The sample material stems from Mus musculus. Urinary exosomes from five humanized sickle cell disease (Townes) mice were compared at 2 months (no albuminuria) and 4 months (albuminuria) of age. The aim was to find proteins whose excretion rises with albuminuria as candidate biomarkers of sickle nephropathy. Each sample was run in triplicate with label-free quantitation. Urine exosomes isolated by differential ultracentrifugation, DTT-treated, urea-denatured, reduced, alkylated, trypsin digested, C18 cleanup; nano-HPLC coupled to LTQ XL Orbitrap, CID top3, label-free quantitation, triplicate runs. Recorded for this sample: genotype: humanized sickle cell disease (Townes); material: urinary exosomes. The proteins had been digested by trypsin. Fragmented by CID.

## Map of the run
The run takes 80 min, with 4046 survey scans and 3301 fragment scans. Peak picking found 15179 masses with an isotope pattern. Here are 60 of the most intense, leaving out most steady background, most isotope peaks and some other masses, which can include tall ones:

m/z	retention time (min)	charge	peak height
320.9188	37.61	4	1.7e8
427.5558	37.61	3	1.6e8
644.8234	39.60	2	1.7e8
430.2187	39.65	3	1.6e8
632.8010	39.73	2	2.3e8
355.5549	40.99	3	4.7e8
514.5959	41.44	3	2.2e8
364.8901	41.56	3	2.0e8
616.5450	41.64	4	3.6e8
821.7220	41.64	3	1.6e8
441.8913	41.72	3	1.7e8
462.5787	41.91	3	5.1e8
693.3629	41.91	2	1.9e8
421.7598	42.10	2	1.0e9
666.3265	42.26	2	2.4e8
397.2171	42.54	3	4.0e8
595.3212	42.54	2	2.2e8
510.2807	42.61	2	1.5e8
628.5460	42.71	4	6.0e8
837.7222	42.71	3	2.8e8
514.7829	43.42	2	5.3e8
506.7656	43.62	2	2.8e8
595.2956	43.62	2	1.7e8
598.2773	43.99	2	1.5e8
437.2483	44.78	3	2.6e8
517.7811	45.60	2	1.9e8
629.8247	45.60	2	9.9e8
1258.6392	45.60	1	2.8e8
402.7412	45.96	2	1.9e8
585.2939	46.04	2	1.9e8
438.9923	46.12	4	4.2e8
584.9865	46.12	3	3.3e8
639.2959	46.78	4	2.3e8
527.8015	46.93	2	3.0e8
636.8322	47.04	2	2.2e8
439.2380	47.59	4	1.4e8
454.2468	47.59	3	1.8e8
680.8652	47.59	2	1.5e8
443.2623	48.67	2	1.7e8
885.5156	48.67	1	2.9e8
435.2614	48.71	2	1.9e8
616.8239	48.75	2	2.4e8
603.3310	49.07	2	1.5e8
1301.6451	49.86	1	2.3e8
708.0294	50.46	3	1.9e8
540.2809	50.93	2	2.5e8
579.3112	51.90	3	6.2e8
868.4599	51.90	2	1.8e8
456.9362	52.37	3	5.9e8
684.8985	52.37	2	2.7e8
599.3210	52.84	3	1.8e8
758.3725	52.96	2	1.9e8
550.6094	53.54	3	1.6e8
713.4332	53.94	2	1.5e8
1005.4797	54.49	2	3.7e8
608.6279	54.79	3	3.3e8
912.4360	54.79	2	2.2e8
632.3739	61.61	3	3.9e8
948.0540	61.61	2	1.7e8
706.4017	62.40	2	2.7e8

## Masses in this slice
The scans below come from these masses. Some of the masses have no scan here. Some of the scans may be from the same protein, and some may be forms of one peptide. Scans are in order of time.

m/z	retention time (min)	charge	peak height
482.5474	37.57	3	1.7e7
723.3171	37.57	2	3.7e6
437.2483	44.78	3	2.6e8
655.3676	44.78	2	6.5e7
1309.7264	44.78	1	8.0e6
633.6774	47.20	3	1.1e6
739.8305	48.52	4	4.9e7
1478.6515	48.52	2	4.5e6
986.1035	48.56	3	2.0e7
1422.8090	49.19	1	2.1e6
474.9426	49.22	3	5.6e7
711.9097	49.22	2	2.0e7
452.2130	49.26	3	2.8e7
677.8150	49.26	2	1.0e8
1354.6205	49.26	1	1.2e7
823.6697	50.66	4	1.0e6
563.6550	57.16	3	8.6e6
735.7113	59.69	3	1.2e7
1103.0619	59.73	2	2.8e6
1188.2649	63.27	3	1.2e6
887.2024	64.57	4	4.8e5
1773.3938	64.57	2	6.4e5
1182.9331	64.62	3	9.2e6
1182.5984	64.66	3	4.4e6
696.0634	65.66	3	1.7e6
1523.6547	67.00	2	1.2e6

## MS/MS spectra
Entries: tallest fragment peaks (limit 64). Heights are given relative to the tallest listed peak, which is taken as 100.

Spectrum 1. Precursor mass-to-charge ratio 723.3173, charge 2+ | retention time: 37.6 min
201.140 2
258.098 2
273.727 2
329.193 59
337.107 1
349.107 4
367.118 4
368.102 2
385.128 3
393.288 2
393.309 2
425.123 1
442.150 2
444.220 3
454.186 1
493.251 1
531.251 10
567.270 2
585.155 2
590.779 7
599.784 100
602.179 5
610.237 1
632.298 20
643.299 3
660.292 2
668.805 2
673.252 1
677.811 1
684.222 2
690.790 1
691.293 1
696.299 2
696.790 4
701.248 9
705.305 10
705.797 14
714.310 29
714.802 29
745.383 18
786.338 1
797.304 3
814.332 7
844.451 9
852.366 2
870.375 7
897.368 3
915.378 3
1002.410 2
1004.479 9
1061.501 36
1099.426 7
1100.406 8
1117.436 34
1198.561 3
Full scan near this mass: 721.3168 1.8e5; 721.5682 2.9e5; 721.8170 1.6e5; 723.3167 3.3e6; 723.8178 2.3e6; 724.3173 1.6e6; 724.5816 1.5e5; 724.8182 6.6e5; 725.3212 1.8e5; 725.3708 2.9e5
Peptide: C[Carbamidomethyl]SHGC[Carbamidomethyl]VLTSDGPR, probability 99%
Source protein: Pro-epidermal growth factor (Egf, P01132)
What each peak is: 599.784: y11++ | 329.193: y3 | 1061.501: y10 | 1117.436: b10 | 714.802: p-NH3++ | 714.310: p-H2O++ | 632.298: y6 | 745.383: y7 | 531.251: y5 | 701.248: b6 | 844.451: y8 | 1004.479: y9 | 814.332: b7 | 590.779: y11-H2O++ | 1099.426: b10-H2O | 602.179: b5 | 367.118: b3-H2O | 385.128: b3 | 915.378: b8 | 1198.561: y11 | 444.220: y4 | 643.299: y12++ | 897.368: b8-H2O | 442.150: b4 | 1002.410: b9 | 673.252: a6 | 786.338: a7 | 454.186: internal HGC[Carbamidomethyl]V

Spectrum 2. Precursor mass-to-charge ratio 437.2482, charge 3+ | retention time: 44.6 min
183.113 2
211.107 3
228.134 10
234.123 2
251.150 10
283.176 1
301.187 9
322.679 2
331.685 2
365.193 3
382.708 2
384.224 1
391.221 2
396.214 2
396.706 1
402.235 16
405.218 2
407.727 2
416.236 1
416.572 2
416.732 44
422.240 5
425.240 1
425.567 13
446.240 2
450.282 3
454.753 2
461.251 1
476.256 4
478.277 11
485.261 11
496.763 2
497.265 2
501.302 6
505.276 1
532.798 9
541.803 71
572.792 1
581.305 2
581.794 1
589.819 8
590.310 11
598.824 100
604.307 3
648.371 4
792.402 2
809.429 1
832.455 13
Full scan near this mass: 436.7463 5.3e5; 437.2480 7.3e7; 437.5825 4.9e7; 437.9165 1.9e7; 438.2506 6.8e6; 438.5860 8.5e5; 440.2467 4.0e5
Peptide: INLHPSFVTPGK, probability 99%
Source protein: Pro-epidermal growth factor (Egf, P01132)
What each peak is: 598.824: y11++ | 541.803: y10++ | 416.732: y8++ | 402.235: y4 | 832.455: y8 | 590.310: y11-NH3++ | 485.261: y9++ | 478.277: b4 | 251.150: internal LH | 228.134: b2 | 532.798: y10-H2O++ | 301.187: y3 | 589.819: y11-H2O++ | 501.302: y5 | 648.371: y6 | 476.256: y9-H2O++ | 211.107: b2-NH3 | 450.282: a4 | 365.193: internal NLH | 331.685: b6++ | 792.402: b7-NH3 | 446.240: b8-NH3++ | 454.753: b8++ | 497.265: b9-NH3++ isotope | 405.218: b7++ | 396.214: b7-H2O++ | 407.727: y8-H2O++ | 496.763: b9-NH3++ | 322.679: b6-H2O++ | 396.706: b7-NH3++ | 809.429: b7 | 505.276: b9++ | 384.224: y4-H2O | 461.251: b4-NH3 | 283.176: y3-H2O

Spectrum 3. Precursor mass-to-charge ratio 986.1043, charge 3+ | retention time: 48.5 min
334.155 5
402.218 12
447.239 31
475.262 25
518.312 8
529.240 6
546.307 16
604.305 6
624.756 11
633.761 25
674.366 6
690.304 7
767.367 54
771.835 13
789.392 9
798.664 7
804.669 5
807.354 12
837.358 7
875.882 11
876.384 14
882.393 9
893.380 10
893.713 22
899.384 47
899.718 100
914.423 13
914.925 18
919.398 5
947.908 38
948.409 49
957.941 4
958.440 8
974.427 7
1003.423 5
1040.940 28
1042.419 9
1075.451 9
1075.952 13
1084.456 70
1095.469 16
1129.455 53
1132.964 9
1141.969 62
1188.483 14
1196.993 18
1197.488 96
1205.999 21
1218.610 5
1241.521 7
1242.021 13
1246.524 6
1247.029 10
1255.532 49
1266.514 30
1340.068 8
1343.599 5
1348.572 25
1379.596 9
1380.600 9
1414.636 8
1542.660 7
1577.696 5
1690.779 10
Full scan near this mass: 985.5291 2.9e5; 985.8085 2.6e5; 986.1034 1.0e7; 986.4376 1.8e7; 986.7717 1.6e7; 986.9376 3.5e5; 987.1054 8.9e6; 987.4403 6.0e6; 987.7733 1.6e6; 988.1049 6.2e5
Peptide: LFWVQDSGEGSHAYIHSC[Carbamidomethyl]DYEGGSVR, probability 99%
Source protein: Pro-epidermal growth factor (Egf, P01132)
What each peak is: 899.718: y24+++ isotope | 1197.488: y22-NH3++ | 1084.456: y20++ | 1141.969: y21++ | 767.367: y7 | 1129.455: y10 | 948.409: y25+++ | 1255.532: y23++ | 899.384: y24+++ | 947.908: y17++ | 447.239: b3 | 1266.514: y11 | 1040.940: y19++ | 633.761: y11++ | 1348.572: y24++ | 475.262: y5 | 1205.999: y22++ | 914.925: b16++ isotope | 1196.993: y22-H2O++ | 546.307: b4 | 1095.469: b19++ | 876.384: y15++ isotope | 1075.952: y20-NH3++ | 1242.021: b21++ isotope | 914.423: b16++ | 771.835: y13++ | 807.354: y14++ | 875.882: y15++ | 624.756: y11-H2O++ | 1247.029: y23-NH3++ | 1690.779: b15 | 1380.600: y12 isotope | 1132.964: y21-H2O++ | 1075.451: y20-H2O++ | 789.392: b6 | 882.393: y8 | 1379.596: y12 | 1042.419: y9 | 518.312: a4 | 1414.636: b13 | 958.440: b17++ isotope | 1340.068: y24-NH3++ | 837.358: y23+++ | 1241.521: b21++ | 1542.660: y13 | 690.304: y12++ | 1246.524: y23-H2O++ | 604.305: y6 | 674.366: b5 | 529.240: internal WVQD | 1577.696: b14 | 919.398: y16++ | 1343.599: b12 | 334.155: internal FW | 1003.423: y18-H2O++ | 957.941: b17++

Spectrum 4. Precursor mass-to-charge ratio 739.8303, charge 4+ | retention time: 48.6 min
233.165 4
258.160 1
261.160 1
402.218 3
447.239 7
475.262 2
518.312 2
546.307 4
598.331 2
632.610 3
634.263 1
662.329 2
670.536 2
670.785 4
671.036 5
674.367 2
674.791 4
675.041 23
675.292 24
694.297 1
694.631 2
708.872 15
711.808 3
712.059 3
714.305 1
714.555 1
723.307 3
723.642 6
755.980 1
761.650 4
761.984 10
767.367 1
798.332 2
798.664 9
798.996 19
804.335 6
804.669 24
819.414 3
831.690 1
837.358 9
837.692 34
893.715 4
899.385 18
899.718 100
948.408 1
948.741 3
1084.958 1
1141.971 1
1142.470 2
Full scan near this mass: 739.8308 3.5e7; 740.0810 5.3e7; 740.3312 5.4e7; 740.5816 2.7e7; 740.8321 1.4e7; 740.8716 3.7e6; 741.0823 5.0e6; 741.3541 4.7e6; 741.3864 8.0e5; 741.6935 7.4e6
Same neutral mass as scan 3, in a different charge state and at about the same time. The peaks in common include that scan's b4, b5, y5, y7, y21++, y23+++, y24+++ and y25+++.
Peptide: LFWVQDSGEGSHAYIHSC[Carbamidomethyl]DYEGGSVR, probability 90%
Source protein: Pro-epidermal growth factor (Egf, P01132)
What each peak is: 675.292: y18+++ | 899.385: y24+++ | 837.358: y23+++ | 447.239: b3 | 804.335: y22+++ | 723.642: y20+++ isotope | 233.165: a2 | 674.791: y24++++ | 546.307: b4 | 761.650: y21+++ | 948.741: y25+++ isotope | 723.307: y20+++ | 694.631: y19+++ isotope | 518.312: a4 | 475.262: y5 | 1142.470: y21++ isotope | 674.367: b5 | 948.408: y25+++ | 261.160: b2 | 767.367: y7 | 694.297: y19+++ | 1141.971: y21++

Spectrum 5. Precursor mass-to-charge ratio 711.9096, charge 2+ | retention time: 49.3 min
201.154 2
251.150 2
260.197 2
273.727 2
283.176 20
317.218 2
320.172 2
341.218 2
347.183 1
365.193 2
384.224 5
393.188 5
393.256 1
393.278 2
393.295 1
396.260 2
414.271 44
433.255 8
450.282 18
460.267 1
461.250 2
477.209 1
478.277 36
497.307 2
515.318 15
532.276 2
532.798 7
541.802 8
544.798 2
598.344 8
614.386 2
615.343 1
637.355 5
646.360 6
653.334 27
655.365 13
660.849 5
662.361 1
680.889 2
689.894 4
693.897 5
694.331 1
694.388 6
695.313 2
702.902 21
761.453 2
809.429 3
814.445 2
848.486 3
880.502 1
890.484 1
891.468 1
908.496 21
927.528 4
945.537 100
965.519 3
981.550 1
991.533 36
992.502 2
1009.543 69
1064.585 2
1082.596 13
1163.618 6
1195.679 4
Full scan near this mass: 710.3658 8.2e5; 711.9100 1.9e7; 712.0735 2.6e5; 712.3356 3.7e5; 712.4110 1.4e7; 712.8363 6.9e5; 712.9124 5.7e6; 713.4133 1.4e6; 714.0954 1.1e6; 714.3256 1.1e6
Compared with scan 2, this peptide measures about 113.08 Da heavier. Shared peaks include that scan's b4 and b7. Shifted by that mass: that scan's b2 to 341.218 (b3 here), y3 to 414.271 (y4 here), y4 to 515.318 (y5 here), y5 to 614.386 (y6 here), y6 to 761.453 (y7 here).
Peptide: INLHPSFVTPGKL, probability 99%
Source protein: Pro-epidermal growth factor (Egf, P01132)
What each peak is: 945.537: y9 | 1009.543: b9 | 414.271: y4 | 991.533: b9-H2O | 478.277: b4 | 908.496: b8 | 702.902: p-H2O++ | 283.176: internal PGK | 450.282: a4 | 515.318: y5 | 655.365: y12++ | 1082.596: y10 | 541.802: y10++ | 598.344: y11++ | 532.798: y10-H2O++ | 646.360: b12++ | 1163.618: b11 | 637.355: b12-H2O++ | 384.224: internal TPGK | 927.528: y9-H2O | 1195.679: y11 | 848.486: y8 | 809.429: b7 | 251.150: internal LH | 614.386: y6 | 365.193: internal NLH | 1064.585: y10-H2O | 761.453: y7 | 317.218: y3 | 396.260: y4-H2O | 532.276: internal PSFVT | 497.307: y5-H2O | 461.250: b4-NH3 | 341.218: b3 | 544.798: b10-H2O++ | 260.197: y2 | 460.267: b4-H2O | 880.502: a8 | 891.468: b8-NH3 | 890.484: b8-H2O | 981.550: a9 | 662.361: b6

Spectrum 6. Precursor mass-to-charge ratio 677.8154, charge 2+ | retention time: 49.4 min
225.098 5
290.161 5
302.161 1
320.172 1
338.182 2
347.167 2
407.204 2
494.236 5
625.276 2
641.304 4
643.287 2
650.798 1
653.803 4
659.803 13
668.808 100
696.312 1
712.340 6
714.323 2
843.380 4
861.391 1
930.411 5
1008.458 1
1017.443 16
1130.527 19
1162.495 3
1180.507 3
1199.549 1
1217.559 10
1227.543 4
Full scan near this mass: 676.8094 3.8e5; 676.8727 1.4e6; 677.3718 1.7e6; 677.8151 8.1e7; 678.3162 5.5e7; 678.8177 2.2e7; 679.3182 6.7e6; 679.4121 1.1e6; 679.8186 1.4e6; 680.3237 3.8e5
Peptide: HSLSSMAFFGDR, probability 99%
Source protein: Pro-epidermal growth factor (Egf, P01132)
What each peak is: 668.808: p-H2O++ | 1130.527: y10 | 1017.443: y9 | 1217.559: y11 | 712.340: y6 | 930.411: y8 | 225.098: b2 | 494.236: y4 | 641.304: y5 | 843.380: y7 | 1162.495: b11-H2O | 1180.507: b11 | 625.276: b6-H2O | 407.204: b4-H2O | 714.323: b7 | 347.167: y3 | 338.182: b3 | 643.287: b6 | 861.391: b8 | 1008.458: b9 | 696.312: b7-H2O | 320.172: b3-H2O | 1199.549: y11-H2O

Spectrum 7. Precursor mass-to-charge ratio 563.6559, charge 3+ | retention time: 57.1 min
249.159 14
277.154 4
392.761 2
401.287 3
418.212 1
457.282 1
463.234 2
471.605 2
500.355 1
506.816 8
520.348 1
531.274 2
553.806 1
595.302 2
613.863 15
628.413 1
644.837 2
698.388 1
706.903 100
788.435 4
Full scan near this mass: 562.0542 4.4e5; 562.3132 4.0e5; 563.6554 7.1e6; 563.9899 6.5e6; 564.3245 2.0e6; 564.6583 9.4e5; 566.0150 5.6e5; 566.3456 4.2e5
Peptide: LYWVDVERQVLLR, probability 99%
Source protein: Pro-epidermal growth factor (Egf, P01132)
What each peak is: 706.903: y11++ | 613.863: y10++ | 249.159: a2 | 506.816: y8++ | 277.154: b2 | 788.435: y12++ | 401.287: y3 | 463.234: b3 | 595.302: b9++ | 531.274: b8++ | 644.837: b10++ | 471.605: y11+++ | 392.761: y6++ | 628.413: y5 | 457.282: y7++ | 500.355: y4 | 698.388: y11-NH3++

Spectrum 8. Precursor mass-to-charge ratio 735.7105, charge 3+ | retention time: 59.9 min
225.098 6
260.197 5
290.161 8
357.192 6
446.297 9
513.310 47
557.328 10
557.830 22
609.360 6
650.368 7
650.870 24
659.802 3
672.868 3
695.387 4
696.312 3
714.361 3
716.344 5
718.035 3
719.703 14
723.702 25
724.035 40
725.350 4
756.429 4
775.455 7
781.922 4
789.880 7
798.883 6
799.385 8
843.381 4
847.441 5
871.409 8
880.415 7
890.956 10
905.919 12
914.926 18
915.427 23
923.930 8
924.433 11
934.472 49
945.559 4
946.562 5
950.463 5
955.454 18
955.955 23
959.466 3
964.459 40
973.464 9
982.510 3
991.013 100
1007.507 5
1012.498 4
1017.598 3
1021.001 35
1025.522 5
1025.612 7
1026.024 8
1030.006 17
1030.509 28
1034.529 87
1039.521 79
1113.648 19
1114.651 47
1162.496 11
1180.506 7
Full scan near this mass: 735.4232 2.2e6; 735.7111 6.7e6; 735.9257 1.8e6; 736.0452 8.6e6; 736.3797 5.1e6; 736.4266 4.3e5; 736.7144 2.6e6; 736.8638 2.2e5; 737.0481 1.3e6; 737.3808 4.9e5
Peptide: HSLSSMAFFGDRIFYSVLK, probability 99%
Source protein: Pro-epidermal growth factor (Egf, P01132)
What each peak is: 991.013: y17++ | 1034.529: y18++ | 934.472: y16++ | 513.310: y8++ | 964.459: b17-H2O++ | 1021.001: b18-H2O++ | 1030.509: b18++ isotope | 915.427: b16-H2O++ isotope | 914.926: b16-H2O++ | 1030.006: b18++ | 1162.496: b11-H2O | 924.433: b16++ isotope | 890.956: y15++ | 446.297: y4 | 973.464: b17++ | 871.409: b15-H2O++ | 923.930: b16++ | 799.385: b14++ isotope | 1026.024: y18-NH3++ | 880.415: b15++ | 789.880: b14-H2O++ | 1180.506: b11 | 1025.612: y8 | 225.098: b2 | 798.883: b14++ | 609.360: y5 | 716.344: b13-H2O++ | 260.197: y2 | 1025.522: y18-H2O++ | 847.441: y14++ | 781.922: y13++ | 756.429: y6 | 725.350: b13++ | 843.381: b8-H2O | 696.312: b7-H2O | 672.868: y11++ | 659.802: b12-H2O++

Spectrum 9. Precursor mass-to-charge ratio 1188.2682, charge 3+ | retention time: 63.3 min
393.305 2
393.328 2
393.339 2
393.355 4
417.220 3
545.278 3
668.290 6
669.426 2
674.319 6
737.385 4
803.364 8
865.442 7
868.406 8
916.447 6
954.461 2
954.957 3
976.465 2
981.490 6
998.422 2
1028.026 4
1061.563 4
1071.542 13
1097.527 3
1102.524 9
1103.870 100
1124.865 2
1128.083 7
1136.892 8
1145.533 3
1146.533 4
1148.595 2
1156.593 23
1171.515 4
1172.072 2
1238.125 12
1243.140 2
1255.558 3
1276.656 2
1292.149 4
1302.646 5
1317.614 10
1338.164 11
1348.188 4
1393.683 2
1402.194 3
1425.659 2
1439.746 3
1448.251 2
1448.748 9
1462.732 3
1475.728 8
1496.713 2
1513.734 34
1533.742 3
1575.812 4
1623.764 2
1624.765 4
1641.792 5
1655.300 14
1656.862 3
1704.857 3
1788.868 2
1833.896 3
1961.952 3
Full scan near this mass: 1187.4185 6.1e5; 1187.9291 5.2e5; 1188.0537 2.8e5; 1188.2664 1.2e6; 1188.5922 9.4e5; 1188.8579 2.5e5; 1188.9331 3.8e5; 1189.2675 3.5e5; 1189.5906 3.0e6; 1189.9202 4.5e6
Peptide: KVSGLAIDWIDDEVLWVDQQN[Deamidated]GVITVTDM[Oxidation]TGK, probability 30% / KVSGLAIDWIDDEVLWVDQQNGVITVTDM[Oxidation]TGK isolated at M+1, probability 25% / KVSGLAIDWIDDEVLWVDQQ[Deamidated]NGVITVTDM[Oxidation]TGK, probability 5%
Source protein: Pro-epidermal growth factor (Egf, P01132), if the peptide is right
What each peak is, assuming the first: 803.364: y15-H2O++ | 868.406: y8 | 668.290: y6 | 981.490: y9 | 1348.188: b24++ | 1028.026: b18++ | 1624.765: y29++ | 1439.746: b26-NH3++ | 954.957: y17++ | 1448.251: b26++ | 1623.764: y15 | 669.426: b7

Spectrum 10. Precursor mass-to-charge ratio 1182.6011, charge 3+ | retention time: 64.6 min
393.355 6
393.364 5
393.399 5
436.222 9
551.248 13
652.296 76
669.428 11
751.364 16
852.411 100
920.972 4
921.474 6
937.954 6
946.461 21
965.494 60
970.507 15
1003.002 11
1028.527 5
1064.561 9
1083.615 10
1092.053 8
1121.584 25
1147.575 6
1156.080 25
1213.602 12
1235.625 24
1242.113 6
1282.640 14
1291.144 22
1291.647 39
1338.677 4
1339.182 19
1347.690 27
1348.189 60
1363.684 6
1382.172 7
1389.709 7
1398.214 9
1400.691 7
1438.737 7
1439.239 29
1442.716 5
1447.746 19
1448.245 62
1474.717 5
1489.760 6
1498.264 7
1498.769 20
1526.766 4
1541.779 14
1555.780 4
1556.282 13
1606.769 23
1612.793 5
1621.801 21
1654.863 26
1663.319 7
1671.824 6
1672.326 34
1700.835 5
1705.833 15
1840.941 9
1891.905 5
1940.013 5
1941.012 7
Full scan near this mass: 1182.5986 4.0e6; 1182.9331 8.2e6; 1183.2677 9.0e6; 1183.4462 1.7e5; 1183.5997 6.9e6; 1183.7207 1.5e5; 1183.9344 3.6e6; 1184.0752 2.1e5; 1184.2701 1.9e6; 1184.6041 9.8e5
Peptide: KVSGLAIDWIDDEVLWVDQQNGVITVTDMTGK, probability 99%
Source protein: Pro-epidermal growth factor (Egf, P01132)
What each peak is: 852.411: y8 | 652.296: y6 | 1448.245: b26++ isotope | 1348.189: b24++ isotope | 965.494: y9 | 1291.647: b23++ isotope | 1439.239: b26-NH3++ | 1347.690: b24++ | 1654.863: b15 | 1121.584: y11 | 1156.080: b20++ | 1235.625: y12 | 1606.769: y15 | 1291.144: b23++ | 946.461: y17++ | 1498.769: b27++ isotope | 1447.746: b26++ | 1339.182: b24-NH3++ | 751.364: y7 | 970.507: b17++ | 1705.833: y16 | 1282.640: b23-NH3++ | 1541.779: b14 | 551.248: y5 | 1556.282: b28++ isotope | 669.428: b7 | 1003.002: y18++ | 1083.615: b10 | 1064.561: y10 | 1398.214: b25++ | 436.222: y4 | 1840.941: b16 | 1092.053: b19++ | 1663.319: b30-NH3++ | 1438.737: b26-H2O++ | 1941.012: b17 isotope | 1498.264: b27++ | 1389.709: b25-NH3++ | 921.474: b16++ isotope | 1489.760: b27-NH3++ | 1363.684: y13 | 1671.824: b30++ | 1147.575: b20-NH3++ | 937.954: y17-NH3++ | 1940.013: b17 | 1474.717: y14-NH3 | 1891.905: y17 | 1612.793: b29-NH3++ | 1442.716: b13 | 1700.835: y31-NH3++ | 1555.780: b28++ | 1338.677: b24-H2O++ | 920.972: b16++

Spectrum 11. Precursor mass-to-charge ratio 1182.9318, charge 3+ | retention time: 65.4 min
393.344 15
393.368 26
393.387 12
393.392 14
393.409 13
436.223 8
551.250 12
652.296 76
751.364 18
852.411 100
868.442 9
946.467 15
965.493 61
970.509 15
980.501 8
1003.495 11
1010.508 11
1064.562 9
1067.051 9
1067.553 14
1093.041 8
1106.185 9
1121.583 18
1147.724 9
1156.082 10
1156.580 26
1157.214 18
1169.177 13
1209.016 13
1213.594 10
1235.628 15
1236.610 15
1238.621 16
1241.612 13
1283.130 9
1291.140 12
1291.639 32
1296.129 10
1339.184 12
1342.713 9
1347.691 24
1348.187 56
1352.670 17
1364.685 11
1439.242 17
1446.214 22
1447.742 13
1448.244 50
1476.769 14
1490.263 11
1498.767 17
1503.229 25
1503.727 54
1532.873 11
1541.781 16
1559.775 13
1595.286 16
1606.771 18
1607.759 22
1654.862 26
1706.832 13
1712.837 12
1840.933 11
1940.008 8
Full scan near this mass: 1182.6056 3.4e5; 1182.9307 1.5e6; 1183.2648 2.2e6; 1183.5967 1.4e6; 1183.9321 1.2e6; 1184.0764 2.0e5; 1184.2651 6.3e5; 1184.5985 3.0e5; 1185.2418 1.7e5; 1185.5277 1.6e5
Against scan 10, this peptide measures about 0.99 Da heavier. Shared peaks include that scan's y4, y5, y6, y7, y8, y9, y10 and y11. Moved by the same mass, divided by the ion's charge: scan 10's b23++ to 1291.639, b24++ to 1348.187, b26++ to 1448.244, b27++ to 1498.767, y12 to 1236.610.
Peptide: KVSGLAIDWIDDEVLWVDQQN[Deamidated]GVITVTDMTGK, probability 85%
Source protein: Pro-epidermal growth factor (Egf, P01132)
What each peak is: 852.411: y8 | 652.296: y6 | 965.493: y9 | 1348.187: b24++ | 1448.244: b26++ | 1291.639: b23++ | 1654.862: b15 | 1156.580: b20++ isotope | 1607.759: y15 | 1121.583: y11 | 751.364: y7 | 1439.242: b26-H2O++ | 1498.767: b27++ | 1541.781: b14 | 970.509: b17++ | 1236.610: y12 | 1706.832: y16 | 551.250: y5 | 1339.184: b24-H2O++ | 1840.933: b16 | 1003.495: y18++ | 1490.263: b27-NH3++ | 1213.594: b21++ | 1156.082: b20++ | 1064.562: y10 | 1283.130: b23-NH3++ | 436.223: y4 | 1940.008: b17

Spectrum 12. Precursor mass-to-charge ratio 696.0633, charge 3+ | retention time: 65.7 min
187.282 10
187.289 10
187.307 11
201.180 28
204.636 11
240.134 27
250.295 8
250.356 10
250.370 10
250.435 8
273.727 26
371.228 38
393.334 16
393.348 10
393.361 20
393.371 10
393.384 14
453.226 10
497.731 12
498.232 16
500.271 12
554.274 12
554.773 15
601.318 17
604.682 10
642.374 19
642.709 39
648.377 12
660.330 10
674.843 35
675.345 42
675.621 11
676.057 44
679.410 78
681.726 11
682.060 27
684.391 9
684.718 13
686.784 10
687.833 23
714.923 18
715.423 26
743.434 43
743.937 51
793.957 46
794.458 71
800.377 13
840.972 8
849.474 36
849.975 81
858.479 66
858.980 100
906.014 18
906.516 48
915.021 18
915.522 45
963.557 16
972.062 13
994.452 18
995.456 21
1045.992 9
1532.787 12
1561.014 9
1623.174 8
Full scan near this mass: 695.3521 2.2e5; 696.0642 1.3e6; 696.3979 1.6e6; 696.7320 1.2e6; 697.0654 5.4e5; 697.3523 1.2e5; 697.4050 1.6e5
Peptide: [Carbamyl]-TLLETGGISVLTLDVLDKR, probability 40%
Source protein: Pro-epidermal growth factor (Egf, P01132), if the peptide is right
What each peak is: 858.980: y16++ isotope | 794.458: y15++ isotope | 858.479: y16++ | 743.937: y14++ isotope | 906.516: y17-NH3++ | 793.957: y15++ | 743.434: y14++ | 371.228: b3 | 849.474: y16-H2O++ | 240.134: b2-H2O | 715.423: y13++ isotope | 915.021: y17++ | 906.014: y17-H2O++ | 714.923: y13++ | 601.318: b5 | 500.271: b4

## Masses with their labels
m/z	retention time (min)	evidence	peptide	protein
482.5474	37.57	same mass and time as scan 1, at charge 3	C[Carbamidomethyl]SHGC[Carbamidomethyl]VLTSDGPR	Egf
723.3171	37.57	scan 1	C[Carbamidomethyl]SHGC[Carbamidomethyl]VLTSDGPR	Egf
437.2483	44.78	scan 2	INLHPSFVTPGK	Egf
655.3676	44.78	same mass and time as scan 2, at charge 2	INLHPSFVTPGK	Egf
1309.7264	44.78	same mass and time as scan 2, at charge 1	INLHPSFVTPGK	Egf
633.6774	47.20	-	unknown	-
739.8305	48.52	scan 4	LFWVQDSGEGSHAYIHSC[Carbamidomethyl]DYEGGSVR	Egf
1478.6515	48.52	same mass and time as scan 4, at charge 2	LFWVQDSGEGSHAYIHSC[Carbamidomethyl]DYEGGSVR	Egf
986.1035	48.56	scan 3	LFWVQDSGEGSHAYIHSC[Carbamidomethyl]DYEGGSVR	Egf
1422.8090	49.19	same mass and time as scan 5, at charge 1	INLHPSFVTPGKL	Egf
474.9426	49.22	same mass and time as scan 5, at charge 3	INLHPSFVTPGKL	Egf
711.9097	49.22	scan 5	INLHPSFVTPGKL	Egf
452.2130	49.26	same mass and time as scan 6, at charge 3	HSLSSMAFFGDR	Egf
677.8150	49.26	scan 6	HSLSSMAFFGDR	Egf
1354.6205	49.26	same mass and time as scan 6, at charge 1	HSLSSMAFFGDR	Egf
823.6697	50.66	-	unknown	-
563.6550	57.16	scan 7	LYWVDVERQVLLR	Egf
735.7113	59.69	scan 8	HSLSSMAFFGDRIFYSVLK	Egf
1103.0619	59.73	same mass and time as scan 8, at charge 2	HSLSSMAFFGDRIFYSVLK	Egf
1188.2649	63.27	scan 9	KVSGLAIDWIDDEVLWVDQQN[Deamidated]GVITVTDM[Oxidation]TGK (only a guess)	Egf, if the peptide is right
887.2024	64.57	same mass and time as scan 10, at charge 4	KVSGLAIDWIDDEVLWVDQQNGVITVTDMTGK	Egf
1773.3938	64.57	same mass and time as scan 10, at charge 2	KVSGLAIDWIDDEVLWVDQQNGVITVTDMTGK	Egf
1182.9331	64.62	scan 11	KVSGLAIDWIDDEVLWVDQQN[Deamidated]GVITVTDMTGK	Egf
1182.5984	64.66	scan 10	KVSGLAIDWIDDEVLWVDQQNGVITVTDMTGK	Egf
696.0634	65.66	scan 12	[Carbamyl]-TLLETGGISVLTLDVLDKR (only a guess)	Egf, if the peptide is right
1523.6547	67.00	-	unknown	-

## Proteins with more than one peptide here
- Scans 1, 2, 3, 4, 5, 6, 7, 8, 10 and 11: 8 peptides of Pro-epidermal growth factor (Egf, P01132). These scans cover residues 95-107, 124-155, 220-245, 253-271, 289-301 and 414-426 of its 1217 residues. Scans 9 and 12 may belong here too.